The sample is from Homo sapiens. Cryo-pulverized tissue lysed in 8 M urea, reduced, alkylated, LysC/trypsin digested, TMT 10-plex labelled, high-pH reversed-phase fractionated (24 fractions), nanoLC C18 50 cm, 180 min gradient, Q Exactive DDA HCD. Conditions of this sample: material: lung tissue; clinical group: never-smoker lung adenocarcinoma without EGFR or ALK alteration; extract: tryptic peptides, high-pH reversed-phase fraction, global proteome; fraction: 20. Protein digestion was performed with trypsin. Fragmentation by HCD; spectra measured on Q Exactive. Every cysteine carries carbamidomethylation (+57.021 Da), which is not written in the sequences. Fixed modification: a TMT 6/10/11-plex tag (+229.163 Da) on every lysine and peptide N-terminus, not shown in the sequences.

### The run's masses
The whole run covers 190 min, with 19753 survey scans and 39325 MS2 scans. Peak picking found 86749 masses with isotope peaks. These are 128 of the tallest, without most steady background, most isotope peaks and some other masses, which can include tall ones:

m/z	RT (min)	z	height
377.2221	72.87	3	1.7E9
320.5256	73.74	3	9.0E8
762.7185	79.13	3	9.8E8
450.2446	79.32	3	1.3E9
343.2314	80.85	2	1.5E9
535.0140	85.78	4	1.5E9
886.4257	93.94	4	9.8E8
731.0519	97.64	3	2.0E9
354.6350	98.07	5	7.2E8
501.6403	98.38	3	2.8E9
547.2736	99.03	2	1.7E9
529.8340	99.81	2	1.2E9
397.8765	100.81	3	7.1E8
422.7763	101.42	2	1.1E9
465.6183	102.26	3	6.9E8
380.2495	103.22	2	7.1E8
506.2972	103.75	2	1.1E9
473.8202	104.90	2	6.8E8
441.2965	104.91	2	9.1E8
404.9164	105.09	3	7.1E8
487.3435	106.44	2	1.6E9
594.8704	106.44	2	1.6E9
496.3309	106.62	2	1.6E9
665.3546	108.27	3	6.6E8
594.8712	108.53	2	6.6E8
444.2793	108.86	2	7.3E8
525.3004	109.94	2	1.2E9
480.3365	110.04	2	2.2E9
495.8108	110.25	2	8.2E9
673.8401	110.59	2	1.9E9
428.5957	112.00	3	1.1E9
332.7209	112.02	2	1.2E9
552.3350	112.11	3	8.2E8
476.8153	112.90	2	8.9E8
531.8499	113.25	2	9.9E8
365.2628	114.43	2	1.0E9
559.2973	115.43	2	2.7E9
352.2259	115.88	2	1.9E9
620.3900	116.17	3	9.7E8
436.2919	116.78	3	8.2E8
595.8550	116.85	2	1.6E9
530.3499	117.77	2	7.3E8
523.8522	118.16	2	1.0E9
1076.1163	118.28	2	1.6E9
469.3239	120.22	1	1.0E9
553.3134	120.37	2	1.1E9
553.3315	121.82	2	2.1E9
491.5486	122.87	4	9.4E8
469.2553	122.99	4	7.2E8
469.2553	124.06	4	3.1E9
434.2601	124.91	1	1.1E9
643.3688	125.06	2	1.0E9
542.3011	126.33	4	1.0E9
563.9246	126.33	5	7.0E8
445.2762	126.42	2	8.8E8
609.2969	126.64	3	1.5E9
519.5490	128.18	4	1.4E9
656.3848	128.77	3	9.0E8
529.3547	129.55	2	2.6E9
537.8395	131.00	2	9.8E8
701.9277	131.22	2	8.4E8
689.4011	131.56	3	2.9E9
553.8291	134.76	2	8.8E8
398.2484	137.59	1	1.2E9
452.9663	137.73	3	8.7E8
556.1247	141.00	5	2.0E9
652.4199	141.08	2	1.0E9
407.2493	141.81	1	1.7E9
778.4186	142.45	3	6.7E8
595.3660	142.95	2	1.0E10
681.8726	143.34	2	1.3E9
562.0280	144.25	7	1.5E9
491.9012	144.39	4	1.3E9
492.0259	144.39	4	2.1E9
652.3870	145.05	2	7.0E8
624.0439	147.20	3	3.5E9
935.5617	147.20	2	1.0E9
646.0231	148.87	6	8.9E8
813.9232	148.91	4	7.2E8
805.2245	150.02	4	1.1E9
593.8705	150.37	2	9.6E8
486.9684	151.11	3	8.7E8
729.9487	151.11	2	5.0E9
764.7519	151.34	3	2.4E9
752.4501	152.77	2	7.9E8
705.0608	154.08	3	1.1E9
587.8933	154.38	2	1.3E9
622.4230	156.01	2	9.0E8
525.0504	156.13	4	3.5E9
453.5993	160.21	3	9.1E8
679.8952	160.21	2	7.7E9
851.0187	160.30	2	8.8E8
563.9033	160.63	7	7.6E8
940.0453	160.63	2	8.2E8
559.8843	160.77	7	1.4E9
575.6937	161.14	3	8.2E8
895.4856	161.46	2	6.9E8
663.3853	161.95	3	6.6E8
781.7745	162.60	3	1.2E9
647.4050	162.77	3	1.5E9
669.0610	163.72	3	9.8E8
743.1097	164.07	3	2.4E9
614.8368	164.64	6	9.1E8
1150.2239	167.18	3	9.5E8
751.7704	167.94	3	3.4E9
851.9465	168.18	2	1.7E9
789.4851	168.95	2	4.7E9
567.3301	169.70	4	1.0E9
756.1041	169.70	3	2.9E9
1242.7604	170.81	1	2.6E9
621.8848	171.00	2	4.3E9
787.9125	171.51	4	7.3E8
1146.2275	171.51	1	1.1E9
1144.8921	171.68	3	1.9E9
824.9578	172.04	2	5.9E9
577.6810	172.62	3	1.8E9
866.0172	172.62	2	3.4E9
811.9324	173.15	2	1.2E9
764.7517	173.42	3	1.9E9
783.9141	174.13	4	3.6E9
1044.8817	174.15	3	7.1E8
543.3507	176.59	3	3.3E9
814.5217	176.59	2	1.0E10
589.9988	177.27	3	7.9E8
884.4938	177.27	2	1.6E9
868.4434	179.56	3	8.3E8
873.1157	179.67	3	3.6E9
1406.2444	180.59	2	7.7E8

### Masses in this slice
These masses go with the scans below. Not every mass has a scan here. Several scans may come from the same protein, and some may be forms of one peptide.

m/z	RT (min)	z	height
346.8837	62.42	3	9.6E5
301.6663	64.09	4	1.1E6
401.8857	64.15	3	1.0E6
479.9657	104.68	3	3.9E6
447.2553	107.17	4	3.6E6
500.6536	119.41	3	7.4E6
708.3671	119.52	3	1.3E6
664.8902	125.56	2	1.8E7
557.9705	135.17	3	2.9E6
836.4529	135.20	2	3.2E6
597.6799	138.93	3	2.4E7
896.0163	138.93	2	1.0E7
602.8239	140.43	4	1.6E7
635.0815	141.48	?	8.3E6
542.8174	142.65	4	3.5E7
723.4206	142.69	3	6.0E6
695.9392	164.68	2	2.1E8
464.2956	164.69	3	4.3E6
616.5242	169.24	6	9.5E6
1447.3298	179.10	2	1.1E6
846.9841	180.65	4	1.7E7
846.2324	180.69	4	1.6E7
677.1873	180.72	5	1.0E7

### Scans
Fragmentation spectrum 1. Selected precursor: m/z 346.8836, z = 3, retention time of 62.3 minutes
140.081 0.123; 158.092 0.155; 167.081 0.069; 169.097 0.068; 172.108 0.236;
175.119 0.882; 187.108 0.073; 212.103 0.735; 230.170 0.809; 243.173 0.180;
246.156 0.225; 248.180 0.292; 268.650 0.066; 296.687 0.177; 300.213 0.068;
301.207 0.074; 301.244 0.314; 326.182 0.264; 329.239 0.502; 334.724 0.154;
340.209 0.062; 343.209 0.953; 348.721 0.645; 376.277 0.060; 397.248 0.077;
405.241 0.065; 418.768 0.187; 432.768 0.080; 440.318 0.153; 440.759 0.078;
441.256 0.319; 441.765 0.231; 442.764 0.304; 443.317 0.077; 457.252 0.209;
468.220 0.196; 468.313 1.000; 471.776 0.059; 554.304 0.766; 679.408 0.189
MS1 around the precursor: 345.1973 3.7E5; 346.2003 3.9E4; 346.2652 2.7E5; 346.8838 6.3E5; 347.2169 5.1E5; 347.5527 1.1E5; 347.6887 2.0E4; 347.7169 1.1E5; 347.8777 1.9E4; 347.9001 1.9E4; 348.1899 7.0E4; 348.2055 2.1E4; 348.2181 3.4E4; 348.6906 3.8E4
Peak annotations: y1-NH3 158.092, int(PA) 169.097, y3++ 172.108, y1 175.119, int(PN) 212.103, cleaved tag 230.170, b2++ 243.173, y2 246.156, a1 301.244, y3-NH3 326.182, b1 329.239, b4-NH3++ 340.209, y3 343.209, b4++ 348.721, b5++ 397.248, b6++ 432.768, y4 457.252, b2-NH3 468.313, y5 554.304, b4-NH3 679.408
Best candidate: VRPNPAR
Estimated confidence: 99%
Alternatives: none in contention
From: N-terminal kinase-like protein (SCYL1, Q96KG9)

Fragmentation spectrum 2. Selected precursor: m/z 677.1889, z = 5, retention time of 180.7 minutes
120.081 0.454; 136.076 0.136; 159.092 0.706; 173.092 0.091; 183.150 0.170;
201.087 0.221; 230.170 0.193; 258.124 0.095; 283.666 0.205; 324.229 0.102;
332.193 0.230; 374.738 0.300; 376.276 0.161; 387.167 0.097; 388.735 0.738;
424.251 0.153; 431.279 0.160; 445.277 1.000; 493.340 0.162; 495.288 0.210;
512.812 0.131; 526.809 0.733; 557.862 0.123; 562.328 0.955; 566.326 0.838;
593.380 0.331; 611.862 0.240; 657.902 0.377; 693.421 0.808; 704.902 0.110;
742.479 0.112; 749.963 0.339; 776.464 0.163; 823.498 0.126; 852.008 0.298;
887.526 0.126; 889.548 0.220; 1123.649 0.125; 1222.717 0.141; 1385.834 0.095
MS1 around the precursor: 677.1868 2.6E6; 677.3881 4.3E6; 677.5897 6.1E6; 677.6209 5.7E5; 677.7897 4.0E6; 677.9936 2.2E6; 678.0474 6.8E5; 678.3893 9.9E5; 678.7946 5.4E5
Peak annotations: immonium F 120.081, immonium Y 136.076, immonium W 159.092, int(AE-CO) 173.092, int(AE) 201.087, cleaved tag 230.170, int(WA) 258.124, b4++ 283.666, int(PIL) 324.229, b5++ 332.193, y1 376.276, int(WAE) 387.167, b6++ 388.735, b2 424.251, b7++ 445.277, y6++ 493.340, b3 495.288, b8++ 526.809, y7++ 557.862, b9++ 562.328, b4 566.326, y8++ 593.380, b10++ 611.862, y9++ 657.902, y10++ 693.421, b11++ 704.902, y4-NH3 742.479, y11++ 749.963, b6 776.464, y12++ 823.498, y13++ 852.008, y14++ 887.526, b7 889.548, b9 1123.649, b10 1222.717, y10 1385.834
Best candidate: GHAAPILYAVWAEAGFLAEAELLNLRK
Estimated confidence: 99%
Alternatives: none in contention
From: Transketolase (TKT, P29401)

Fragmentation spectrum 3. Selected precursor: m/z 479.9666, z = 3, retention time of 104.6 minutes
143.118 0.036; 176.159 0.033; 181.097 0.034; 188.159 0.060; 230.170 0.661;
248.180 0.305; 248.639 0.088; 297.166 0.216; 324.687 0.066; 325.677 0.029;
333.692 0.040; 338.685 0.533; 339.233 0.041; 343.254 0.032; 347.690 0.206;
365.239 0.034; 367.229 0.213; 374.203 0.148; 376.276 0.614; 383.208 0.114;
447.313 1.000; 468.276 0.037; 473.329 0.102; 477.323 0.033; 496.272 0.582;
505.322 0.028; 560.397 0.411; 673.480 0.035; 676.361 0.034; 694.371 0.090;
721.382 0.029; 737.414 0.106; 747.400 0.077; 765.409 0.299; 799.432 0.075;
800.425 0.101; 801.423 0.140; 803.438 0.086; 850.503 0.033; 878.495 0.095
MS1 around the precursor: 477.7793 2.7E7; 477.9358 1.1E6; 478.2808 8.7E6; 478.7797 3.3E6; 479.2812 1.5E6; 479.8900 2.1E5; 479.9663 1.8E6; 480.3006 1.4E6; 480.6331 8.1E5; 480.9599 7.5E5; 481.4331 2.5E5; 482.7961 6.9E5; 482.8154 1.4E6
Peak annotations: cleaved tag 230.170, b2++ 248.639, b3++ 297.166, b4-H2O++ 338.685, a1 339.233, b4++ 347.690, b1 367.229, b5-H2O++ 374.203, y1 376.276, b5++ 383.208, y2 447.313, a2 468.276, b2 496.272, y3 560.397, y4 673.480, b4-H2O 676.361, b4 694.371, a5 737.414, b5-H2O 747.400, b5 765.409, a6 850.503, b6 878.495
Best candidate: HQ(+0.98)PTAIIAK
Estimated confidence: 99%
Alternatives: none in contention
From: Transketolase (TKT, P29401)

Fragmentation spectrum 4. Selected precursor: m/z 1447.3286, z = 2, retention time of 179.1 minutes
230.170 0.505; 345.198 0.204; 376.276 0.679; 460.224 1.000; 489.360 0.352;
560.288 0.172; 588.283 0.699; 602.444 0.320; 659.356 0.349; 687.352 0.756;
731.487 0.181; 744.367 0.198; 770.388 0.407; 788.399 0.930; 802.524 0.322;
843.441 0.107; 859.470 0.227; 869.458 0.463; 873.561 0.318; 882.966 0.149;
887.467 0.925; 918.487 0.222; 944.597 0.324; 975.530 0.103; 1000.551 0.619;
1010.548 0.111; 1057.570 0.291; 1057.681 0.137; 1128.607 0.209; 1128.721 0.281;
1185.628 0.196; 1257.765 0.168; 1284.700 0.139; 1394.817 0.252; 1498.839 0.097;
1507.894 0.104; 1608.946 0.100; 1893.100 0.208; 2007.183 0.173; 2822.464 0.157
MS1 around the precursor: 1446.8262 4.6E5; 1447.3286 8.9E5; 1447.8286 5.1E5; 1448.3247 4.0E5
Peak annotations: cleaved tag 230.170, b1 345.198, y1 376.276, b2 460.224, y2 489.360, a3 560.288, b3 588.283, y3 602.444, a4 659.356, b4 687.352, y4 731.487, b5-H2O 770.388, b5 788.399, y5 802.524, a6 859.470, b6-H2O 869.458, y6 873.561, b15++ 882.966, b6 887.467, b16++ 918.487, y7 944.597, b7 1000.551, b18++ 1010.548, b8 1057.570, y8 1057.681, b9 1128.607, y9 1128.721, b10 1185.628, y10 1257.765, b11 1284.700, y11 1394.817, b13 1498.839, y12 1507.894, y13 1608.946, y17 1893.100
Best candidate: DDQVTVIGAGVTLHEALAAAELLK selected as M+1
Estimated confidence: 99%
Alternatives: none in contention
From: Transketolase (TKT, P29401)

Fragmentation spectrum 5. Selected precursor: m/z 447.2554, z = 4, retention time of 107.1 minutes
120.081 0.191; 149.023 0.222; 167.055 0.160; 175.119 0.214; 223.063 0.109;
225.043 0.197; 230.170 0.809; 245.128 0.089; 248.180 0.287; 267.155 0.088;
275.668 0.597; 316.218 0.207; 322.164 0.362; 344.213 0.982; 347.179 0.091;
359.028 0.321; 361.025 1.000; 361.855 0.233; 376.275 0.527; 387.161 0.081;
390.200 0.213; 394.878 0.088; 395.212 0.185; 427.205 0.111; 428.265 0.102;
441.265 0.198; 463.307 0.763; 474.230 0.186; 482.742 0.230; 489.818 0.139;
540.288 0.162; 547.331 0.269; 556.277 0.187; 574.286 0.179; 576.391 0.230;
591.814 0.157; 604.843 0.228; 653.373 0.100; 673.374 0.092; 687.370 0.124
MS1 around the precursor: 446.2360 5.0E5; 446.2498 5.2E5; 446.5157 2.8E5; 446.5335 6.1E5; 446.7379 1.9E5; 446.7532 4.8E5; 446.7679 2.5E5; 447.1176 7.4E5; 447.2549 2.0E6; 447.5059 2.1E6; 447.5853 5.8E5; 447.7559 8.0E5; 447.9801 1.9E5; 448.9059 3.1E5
Peak annotations: immonium F 120.081, cleaved tag 230.170, a1 316.218, b6+++ 322.164, b1 344.213, b4++ 347.179, y1 376.275, int(N(+0.98)DR) 387.161, b2 441.265, y2 463.307, b6-NH3++ 474.230, b6++ 482.742, y6++ 489.818, y7++ 547.331, b7++ 556.277, y3 576.391, y8++ 604.843, y9++ 673.374
Best candidate: NPHN(+0.98)DRFVLSK
Estimated confidence: 99%
Alternatives: none in contention
From: Transketolase (TKT, P29401)

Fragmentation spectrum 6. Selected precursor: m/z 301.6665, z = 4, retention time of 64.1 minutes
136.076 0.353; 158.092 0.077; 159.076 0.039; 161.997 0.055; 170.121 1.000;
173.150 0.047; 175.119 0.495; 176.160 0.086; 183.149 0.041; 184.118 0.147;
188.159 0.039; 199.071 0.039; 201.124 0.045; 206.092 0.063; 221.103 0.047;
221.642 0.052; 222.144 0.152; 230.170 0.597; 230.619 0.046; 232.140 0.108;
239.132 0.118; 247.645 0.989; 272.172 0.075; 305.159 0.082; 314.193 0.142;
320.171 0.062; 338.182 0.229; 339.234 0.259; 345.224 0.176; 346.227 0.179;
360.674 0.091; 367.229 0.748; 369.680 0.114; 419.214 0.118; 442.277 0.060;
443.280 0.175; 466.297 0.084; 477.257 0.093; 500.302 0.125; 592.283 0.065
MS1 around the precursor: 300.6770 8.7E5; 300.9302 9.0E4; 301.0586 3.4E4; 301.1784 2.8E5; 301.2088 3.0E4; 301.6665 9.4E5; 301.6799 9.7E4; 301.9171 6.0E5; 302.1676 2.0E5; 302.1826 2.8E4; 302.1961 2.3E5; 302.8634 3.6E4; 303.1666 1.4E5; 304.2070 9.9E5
Peak annotations: immonium Y 136.076, y1-NH3 158.092, y1 175.119, b1++ 184.118, cleaved tag 230.170, y3-NH3++ 239.132, y3++ 247.645, y4++ 305.159, y2-NH3 314.193, int(YR) 320.171, a1 339.234, y5-H2O++ 360.674, b1 367.229, y5++ 369.680, y6++ 419.214, b2 466.297, y3-NH3 477.257, y4-NH3 592.283
Best candidate: HVEDYRR
Estimated confidence: 99%
Alternatives: none in contention
From: Envoplakin (EVPL, Q92817) (or a close relative)

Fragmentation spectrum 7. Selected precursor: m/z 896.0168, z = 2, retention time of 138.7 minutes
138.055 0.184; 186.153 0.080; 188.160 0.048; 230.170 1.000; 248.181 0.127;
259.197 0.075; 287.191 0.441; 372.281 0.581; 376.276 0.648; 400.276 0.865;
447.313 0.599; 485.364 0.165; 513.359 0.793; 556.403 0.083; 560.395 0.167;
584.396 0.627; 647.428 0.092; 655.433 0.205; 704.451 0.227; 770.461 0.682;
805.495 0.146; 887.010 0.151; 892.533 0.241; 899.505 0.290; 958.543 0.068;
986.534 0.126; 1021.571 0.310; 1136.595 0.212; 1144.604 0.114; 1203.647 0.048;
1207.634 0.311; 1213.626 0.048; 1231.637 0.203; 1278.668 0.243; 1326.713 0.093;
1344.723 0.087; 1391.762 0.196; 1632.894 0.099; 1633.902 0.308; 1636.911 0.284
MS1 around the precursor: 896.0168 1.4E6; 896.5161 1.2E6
Peak annotations: cleaved tag 230.170, a1 259.197, b1 287.191, a2 372.281, y1 376.276, b2 400.276, y2 447.313, a3 485.364, b3 513.359, a4 556.403, y3 560.395, b4 584.396, y4 647.428, b5 655.433, y5 704.451, b6 770.461, y6 805.495, precursor-H2O++ 887.010, y7 892.533, b7 899.505, a8 958.543, b8 986.534, y8 1021.571, y9 1136.595, b10 1144.604, a11 1203.647, y10 1207.634, b11-H2O 1213.626, b11 1231.637, y11 1278.668, b12-H2O 1326.713, b12 1344.723, y12 1391.762
Best candidate: GILAADESTGSIAK
Estimated confidence: 99%
Alternatives: none in contention
From: Fructose-bisphosphate aldolase A (ALDOA, P04075)

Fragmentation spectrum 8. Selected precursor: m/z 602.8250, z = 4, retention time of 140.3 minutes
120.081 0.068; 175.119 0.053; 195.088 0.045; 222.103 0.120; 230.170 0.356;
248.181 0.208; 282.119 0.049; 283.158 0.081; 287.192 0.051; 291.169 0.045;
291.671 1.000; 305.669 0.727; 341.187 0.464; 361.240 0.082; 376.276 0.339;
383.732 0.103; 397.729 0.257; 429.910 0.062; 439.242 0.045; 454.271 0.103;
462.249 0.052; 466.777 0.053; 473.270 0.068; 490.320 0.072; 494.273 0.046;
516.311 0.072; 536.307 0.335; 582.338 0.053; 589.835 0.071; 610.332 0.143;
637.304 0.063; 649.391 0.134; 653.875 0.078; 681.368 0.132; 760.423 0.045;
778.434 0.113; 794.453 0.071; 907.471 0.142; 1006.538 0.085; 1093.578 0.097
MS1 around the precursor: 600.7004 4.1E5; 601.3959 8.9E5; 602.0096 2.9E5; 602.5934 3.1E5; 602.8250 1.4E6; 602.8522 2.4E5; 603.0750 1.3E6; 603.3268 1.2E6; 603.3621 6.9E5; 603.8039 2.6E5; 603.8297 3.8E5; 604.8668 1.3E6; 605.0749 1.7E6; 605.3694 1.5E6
Peak annotations: int(GH) 195.088, cleaved tag 230.170, int(GHS) 282.119, b1 287.192, b3++ 305.669, b4++ 341.187, y1 376.276, b5++ 397.729, b10+++ 439.242, b6++ 454.271, b2 473.270, y2 536.307, a3 582.338, b9++ 589.835, b3 610.332, y3 649.391, b4 681.368, y4-H2O 760.423, y4 778.434, b5 794.453, y5 907.471, y6 1006.538, y7 1093.578
Best candidate: GWHAIIVDGHSVEELCK
Estimated confidence: 99%
Alternatives: none in contention
From: Transketolase (TKT, P29401)

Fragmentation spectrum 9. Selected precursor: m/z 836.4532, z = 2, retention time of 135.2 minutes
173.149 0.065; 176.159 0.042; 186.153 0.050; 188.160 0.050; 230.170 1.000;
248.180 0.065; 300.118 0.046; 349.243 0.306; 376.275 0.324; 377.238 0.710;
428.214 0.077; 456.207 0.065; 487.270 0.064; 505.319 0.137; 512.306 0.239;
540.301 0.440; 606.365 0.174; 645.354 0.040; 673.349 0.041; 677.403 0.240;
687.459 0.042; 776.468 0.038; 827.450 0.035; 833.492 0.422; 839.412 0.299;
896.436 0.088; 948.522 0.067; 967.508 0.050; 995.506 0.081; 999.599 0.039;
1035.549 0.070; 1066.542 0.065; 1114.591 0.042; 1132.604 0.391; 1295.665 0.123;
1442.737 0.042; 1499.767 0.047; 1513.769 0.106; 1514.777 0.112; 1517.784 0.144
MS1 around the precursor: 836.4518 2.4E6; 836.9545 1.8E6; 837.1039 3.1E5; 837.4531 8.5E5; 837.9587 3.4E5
Peak annotations: cleaved tag 230.170, int(PSD) 300.118, a1 349.243, y1 376.275, b1 377.238, int(PSDGV) 456.207, y2 505.319, a2 512.306, b2 540.301, y3 606.365, y4 677.403, y5 776.468, precursor-H2O++ 827.450, y6 833.492, b5 839.412, b6 896.436, y7 948.522, a7 967.508, b7 995.506, y8 1035.549, b8 1066.542, y9-H2O 1114.591, y9 1132.604, y10 1295.665
Best candidate: FYPSDGVATEK
Estimated confidence: 99%
Alternatives: none in contention
From: Transketolase (TKT, P29401)

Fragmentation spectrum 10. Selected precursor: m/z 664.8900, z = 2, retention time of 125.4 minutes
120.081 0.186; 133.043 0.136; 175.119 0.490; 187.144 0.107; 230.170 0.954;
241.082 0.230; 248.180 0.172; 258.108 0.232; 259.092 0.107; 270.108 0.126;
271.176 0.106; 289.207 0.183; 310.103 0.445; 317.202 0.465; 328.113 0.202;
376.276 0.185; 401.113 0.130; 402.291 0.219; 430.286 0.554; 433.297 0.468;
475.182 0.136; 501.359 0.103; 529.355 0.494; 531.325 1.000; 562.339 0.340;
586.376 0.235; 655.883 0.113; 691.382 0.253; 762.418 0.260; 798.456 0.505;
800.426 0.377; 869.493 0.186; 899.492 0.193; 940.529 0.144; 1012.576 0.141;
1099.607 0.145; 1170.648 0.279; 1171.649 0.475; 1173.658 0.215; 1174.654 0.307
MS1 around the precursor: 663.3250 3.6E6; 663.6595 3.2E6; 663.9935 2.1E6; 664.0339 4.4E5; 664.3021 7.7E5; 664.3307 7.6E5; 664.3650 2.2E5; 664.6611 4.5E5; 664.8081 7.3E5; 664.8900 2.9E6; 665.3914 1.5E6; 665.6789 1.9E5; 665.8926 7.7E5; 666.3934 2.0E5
Peak annotations: y1 175.119, cleaved tag 230.170, int(DAA) 258.108, int(GPD) 270.108, y2-NH3 271.176, a1 289.207, b1 317.202, a2 402.291, b2 430.286, a3 501.359, b3 529.355, y5 531.325, b4 586.376, precursor-H2O++ 655.883, b6 798.456, y8 800.426, b7 869.493, y9 899.492, b8 940.529, y10 1012.576
Best candidate: SLVGPDAATIR
Estimated confidence: 99%
Alternatives: none in contention
From: Envoplakin (EVPL, Q92817)

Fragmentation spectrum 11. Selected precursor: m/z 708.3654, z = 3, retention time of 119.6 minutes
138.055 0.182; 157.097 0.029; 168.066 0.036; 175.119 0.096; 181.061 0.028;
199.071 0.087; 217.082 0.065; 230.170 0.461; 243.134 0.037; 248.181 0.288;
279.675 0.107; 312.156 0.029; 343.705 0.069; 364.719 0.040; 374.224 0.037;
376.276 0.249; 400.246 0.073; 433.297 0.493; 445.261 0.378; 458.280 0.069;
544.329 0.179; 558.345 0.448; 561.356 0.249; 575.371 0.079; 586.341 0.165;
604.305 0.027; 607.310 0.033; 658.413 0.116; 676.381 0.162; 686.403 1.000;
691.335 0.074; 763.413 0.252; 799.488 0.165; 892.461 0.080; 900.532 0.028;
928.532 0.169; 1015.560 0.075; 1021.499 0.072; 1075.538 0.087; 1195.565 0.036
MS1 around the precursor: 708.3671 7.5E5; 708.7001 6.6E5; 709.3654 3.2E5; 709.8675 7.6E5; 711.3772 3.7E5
Peak annotations: int(ES-H2O) 199.071, int(ES) 217.082, cleaved tag 230.170, int(IE) 243.134, b2 374.224, y1 376.276, y2 433.297, b3 445.261, y3-NH3 544.329, b4 558.345, y3 561.356, a5 658.413, y4 676.381, b5 686.403, y5 763.413, b6 799.488, y6 892.461, a7 900.532, b7 928.532, b8 1015.560, y7 1021.499, y9 1195.565
Best candidate: SGALQIESSEESDQGK
Estimated confidence: 99%
Alternatives: none in contention
From: Receptor-type tyrosine-protein phosphatase F (PTPRF, P10586)

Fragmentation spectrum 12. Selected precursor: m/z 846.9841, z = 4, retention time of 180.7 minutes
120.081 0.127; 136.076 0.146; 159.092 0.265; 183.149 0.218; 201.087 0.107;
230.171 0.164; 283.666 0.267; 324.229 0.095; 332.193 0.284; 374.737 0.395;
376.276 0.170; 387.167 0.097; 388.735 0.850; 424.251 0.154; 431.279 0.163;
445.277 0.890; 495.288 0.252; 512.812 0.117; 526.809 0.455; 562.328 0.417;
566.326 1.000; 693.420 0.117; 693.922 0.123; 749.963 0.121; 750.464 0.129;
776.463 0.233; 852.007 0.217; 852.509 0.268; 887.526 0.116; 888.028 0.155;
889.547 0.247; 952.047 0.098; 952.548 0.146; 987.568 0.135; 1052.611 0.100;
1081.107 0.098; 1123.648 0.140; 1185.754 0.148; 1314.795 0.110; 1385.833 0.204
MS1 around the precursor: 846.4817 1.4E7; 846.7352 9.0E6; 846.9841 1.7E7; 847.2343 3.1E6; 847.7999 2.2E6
Peak annotations: immonium F 120.081, immonium Y 136.076, immonium W 159.092, int(AE) 201.087, cleaved tag 230.171, b4++ 283.666, int(PIL) 324.229, b5++ 332.193, y1 376.276, int(WAE) 387.167, b6++ 388.735, b2 424.251, b7++ 445.277, b3 495.288, b8++ 526.809, b9++ 562.328, b4 566.326, y10++ 693.420, y10++ iso1 693.922, y11++ 749.963, y11++ iso1 750.464, b6 776.463, y13++ 852.007, y13++ iso1 852.509, y14++ 887.526, y14++ iso1 888.028, b7 889.547, y15++ 952.047, y15++ iso1 952.548, y16++ 987.568, b8 1052.611, b9 1123.648, y8 1185.754, y9 1314.795, y10 1385.833
Best candidate: GHAAPILYAVWAEAGFLAEAELLNLRK selected as M+3
Estimated confidence: 99%
Alternatives: none in contention
From: Transketolase (TKT, P29401)

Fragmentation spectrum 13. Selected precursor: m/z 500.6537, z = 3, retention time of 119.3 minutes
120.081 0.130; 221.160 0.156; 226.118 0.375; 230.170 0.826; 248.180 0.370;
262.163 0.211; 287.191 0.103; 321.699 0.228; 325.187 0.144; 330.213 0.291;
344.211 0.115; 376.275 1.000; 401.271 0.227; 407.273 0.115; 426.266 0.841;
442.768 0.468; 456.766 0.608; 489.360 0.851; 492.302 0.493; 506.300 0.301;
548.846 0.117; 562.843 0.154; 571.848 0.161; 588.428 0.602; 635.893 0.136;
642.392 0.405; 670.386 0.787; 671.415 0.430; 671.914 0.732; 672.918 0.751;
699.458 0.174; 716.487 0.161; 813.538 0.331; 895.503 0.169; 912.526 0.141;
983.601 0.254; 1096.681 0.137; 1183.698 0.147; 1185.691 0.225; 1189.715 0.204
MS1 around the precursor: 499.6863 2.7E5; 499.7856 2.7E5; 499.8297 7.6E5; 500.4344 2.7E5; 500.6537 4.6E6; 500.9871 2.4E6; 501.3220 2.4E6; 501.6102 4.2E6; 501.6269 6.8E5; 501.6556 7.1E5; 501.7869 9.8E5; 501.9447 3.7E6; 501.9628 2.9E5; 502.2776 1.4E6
Peak annotations: immonium F 120.081, int(PQ) 226.118, cleaved tag 230.170, b3-NH3++ 262.163, b1 287.191, int(PQV) 325.187, b4++ 344.211, y1 376.275, y5++ 407.273, b2-NH3 426.266, b6++ 456.766, y2 489.360, b7++ 506.300, b8++ 562.843, y3 588.428, b4-NH3 670.386, y4-NH3 699.458, y4 716.487, y5 813.538, b6-NH3 895.503, b6 912.526
Best candidate: GRPFPQVIK
Estimated confidence: 99%
Alternatives: none in contention
From: Fructose-bisphosphate aldolase A (ALDOA, P04075)

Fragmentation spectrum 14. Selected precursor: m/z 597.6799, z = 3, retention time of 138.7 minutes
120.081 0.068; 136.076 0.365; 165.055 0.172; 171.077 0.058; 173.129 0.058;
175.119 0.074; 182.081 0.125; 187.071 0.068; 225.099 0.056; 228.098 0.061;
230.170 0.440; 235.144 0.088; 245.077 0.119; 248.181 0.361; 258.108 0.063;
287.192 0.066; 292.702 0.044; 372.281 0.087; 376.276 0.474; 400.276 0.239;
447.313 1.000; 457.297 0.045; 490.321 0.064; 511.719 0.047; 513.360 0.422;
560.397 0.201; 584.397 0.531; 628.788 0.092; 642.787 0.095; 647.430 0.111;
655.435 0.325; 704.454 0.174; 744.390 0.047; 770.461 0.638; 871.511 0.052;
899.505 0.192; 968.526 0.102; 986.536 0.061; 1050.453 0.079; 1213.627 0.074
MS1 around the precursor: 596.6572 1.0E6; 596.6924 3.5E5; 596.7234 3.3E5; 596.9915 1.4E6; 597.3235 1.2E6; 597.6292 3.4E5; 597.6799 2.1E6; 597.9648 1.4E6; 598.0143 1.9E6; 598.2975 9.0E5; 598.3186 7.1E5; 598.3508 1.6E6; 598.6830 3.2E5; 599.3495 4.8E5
Same neutral mass as scan 7, in a different charge state and at about the same time. Shared peaks include scan 7's b6, b7, b8, y1, y2, y3, y4 and y5.
Peak annotations: int(AD) 187.071, cleaved tag 230.170, int(DE) 245.077, int(AAD) 258.108, b1 287.192, a2 372.281, y1 376.276, b2 400.276, y2 447.313, b3 513.360, y3 560.397, b4 584.397, y4 647.430, b5 655.435, y5 704.454, b6 770.461, a7 871.511, b7 899.505, b8-H2O 968.526, b8 986.536, b11-H2O 1213.627
Best candidate: GILAADESTGSIAK
Estimated confidence: 99%
Alternatives: none in contention
From: Fructose-bisphosphate aldolase A (ALDOA, P04075)

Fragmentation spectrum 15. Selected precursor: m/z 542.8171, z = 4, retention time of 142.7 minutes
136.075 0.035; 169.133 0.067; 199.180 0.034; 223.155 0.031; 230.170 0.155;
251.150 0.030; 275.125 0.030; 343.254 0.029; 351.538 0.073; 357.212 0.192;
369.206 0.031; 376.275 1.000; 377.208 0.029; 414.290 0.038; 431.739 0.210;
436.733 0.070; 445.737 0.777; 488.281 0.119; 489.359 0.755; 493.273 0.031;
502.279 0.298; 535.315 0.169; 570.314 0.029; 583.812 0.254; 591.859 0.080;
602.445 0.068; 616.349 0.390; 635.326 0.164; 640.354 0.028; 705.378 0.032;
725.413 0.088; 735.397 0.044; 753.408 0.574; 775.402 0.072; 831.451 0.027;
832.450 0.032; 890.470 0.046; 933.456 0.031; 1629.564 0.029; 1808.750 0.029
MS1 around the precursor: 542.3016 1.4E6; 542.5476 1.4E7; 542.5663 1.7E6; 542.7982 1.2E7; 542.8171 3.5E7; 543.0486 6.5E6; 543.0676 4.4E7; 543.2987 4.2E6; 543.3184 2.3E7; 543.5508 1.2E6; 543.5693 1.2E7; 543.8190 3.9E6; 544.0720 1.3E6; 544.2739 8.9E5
Peak annotations: immonium Y 136.075, int(HI-CO) 223.155, cleaved tag 230.170, int(HI) 251.150, int(HH) 275.125, y1 376.275, b5++ 377.208, b2 414.290, b6-H2O++ 436.733, b6++ 445.737, y2 489.359, b7-H2O++ 493.273, b7++ 502.279, b8++ 583.812, y3 602.445, b4 616.349, b9++ 640.354, a5 725.413, b5-H2O 735.397, b5 753.408, b13-H2O++ 831.451, b6 890.470
Best candidate: ALSDHHIYLEGTLLK
Estimated confidence: 99%
Alternatives: none in contention
From: Fructose-bisphosphate aldolase A (ALDOA, P04075)

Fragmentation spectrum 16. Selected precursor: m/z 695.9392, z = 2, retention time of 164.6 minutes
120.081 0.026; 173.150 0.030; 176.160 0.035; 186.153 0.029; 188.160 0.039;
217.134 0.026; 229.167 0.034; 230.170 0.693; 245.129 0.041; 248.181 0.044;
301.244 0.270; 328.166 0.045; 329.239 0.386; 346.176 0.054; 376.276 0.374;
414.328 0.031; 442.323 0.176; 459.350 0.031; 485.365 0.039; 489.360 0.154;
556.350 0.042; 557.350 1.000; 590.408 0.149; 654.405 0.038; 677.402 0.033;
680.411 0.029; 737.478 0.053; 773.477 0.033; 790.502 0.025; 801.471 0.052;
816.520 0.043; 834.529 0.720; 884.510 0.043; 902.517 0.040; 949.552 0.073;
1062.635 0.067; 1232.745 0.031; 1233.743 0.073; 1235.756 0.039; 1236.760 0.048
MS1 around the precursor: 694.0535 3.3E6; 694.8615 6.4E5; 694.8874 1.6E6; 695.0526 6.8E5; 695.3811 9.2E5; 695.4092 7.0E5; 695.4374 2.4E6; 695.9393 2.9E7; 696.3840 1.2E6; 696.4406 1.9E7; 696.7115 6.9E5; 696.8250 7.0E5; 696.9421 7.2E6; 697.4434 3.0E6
Peak annotations: immonium F 120.081, int(PF-CO) 217.134, cleaved tag 230.170, int(PF) 245.129, a1 301.244, int(PFT-H2O) 328.166, b1 329.239, int(PFT) 346.176, y1 376.276, a2 414.328, b2 442.323, y2 489.360, b3 557.350, y3 590.408, b4 654.405, y4 737.478, a5 773.477, b5 801.471, y5-H2O 816.520, y5 834.529, b6-H2O 884.510, b6 902.517, y6 949.552, y7 1062.635
Best candidate: VLDPFTIK
Estimated confidence: 98%
Alternatives: none in contention
From: Transketolase (TKT, P29401) (or a close relative)

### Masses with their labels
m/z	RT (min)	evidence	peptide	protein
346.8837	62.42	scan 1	VRPNPAR	SCYL1
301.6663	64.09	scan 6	HVEDYRR	EVPL (or a close relative)
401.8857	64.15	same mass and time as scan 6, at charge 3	HVEDYRR	EVPL (or a close relative)
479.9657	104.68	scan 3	HQ(+0.98)PTAIIAK	TKT
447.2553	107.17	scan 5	NPHN(+0.98)DRFVLSK	TKT
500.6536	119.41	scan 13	GRPFPQVIK	ALDOA
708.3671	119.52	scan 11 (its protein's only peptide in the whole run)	SGALQIESSEESDQGK	PTPRF (rests on one peptide)
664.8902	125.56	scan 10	SLVGPDAATIR	EVPL
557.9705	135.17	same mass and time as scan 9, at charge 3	FYPSDGVATEK	TKT
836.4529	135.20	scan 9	FYPSDGVATEK	TKT
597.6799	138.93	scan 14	GILAADESTGSIAK	ALDOA
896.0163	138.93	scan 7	GILAADESTGSIAK	ALDOA
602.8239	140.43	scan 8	GWHAIIVDGHSVEELCK	TKT
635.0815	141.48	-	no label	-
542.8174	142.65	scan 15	ALSDHHIYLEGTLLK	ALDOA
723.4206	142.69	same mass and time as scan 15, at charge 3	ALSDHHIYLEGTLLK	ALDOA
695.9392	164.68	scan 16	VLDPFTIK	TKT (or a close relative)
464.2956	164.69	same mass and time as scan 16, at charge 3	VLDPFTIK	TKT (or a close relative)
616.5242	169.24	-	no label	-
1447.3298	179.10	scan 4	DDQVTVIGAGVTLHEALAAAELLK selected as M+1	TKT
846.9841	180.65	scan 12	GHAAPILYAVWAEAGFLAEAELLNLRK selected as M+3	TKT
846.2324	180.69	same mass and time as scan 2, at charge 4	GHAAPILYAVWAEAGFLAEAELLNLRK	TKT
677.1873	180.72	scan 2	GHAAPILYAVWAEAGFLAEAELLNLRK	TKT

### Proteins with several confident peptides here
- Scans 2, 3, 4, 5, 8, 9, 12 and 16: 7 peptides of Transketolase (TKT, P29401). These scans cover residues 65-102, 210-226, 233-241, 446-456, 500-523 and 531-538 of its 623 residues. 1 of the peptides could also come from a close relative.
- Scans 6 and 10: 2 peptides of Envoplakin (EVPL, Q92817). These scans cover residues 198-208 and 331-337 of its 2033 residues. 1 of the peptides could also come from a close relative.
- Scans 7, 13, 14 and 15: 3 peptides of Fructose-bisphosphate aldolase A (ALDOA, P04075). These scans cover residues 29-42, 91-99 and 216-230 of its 364 residues.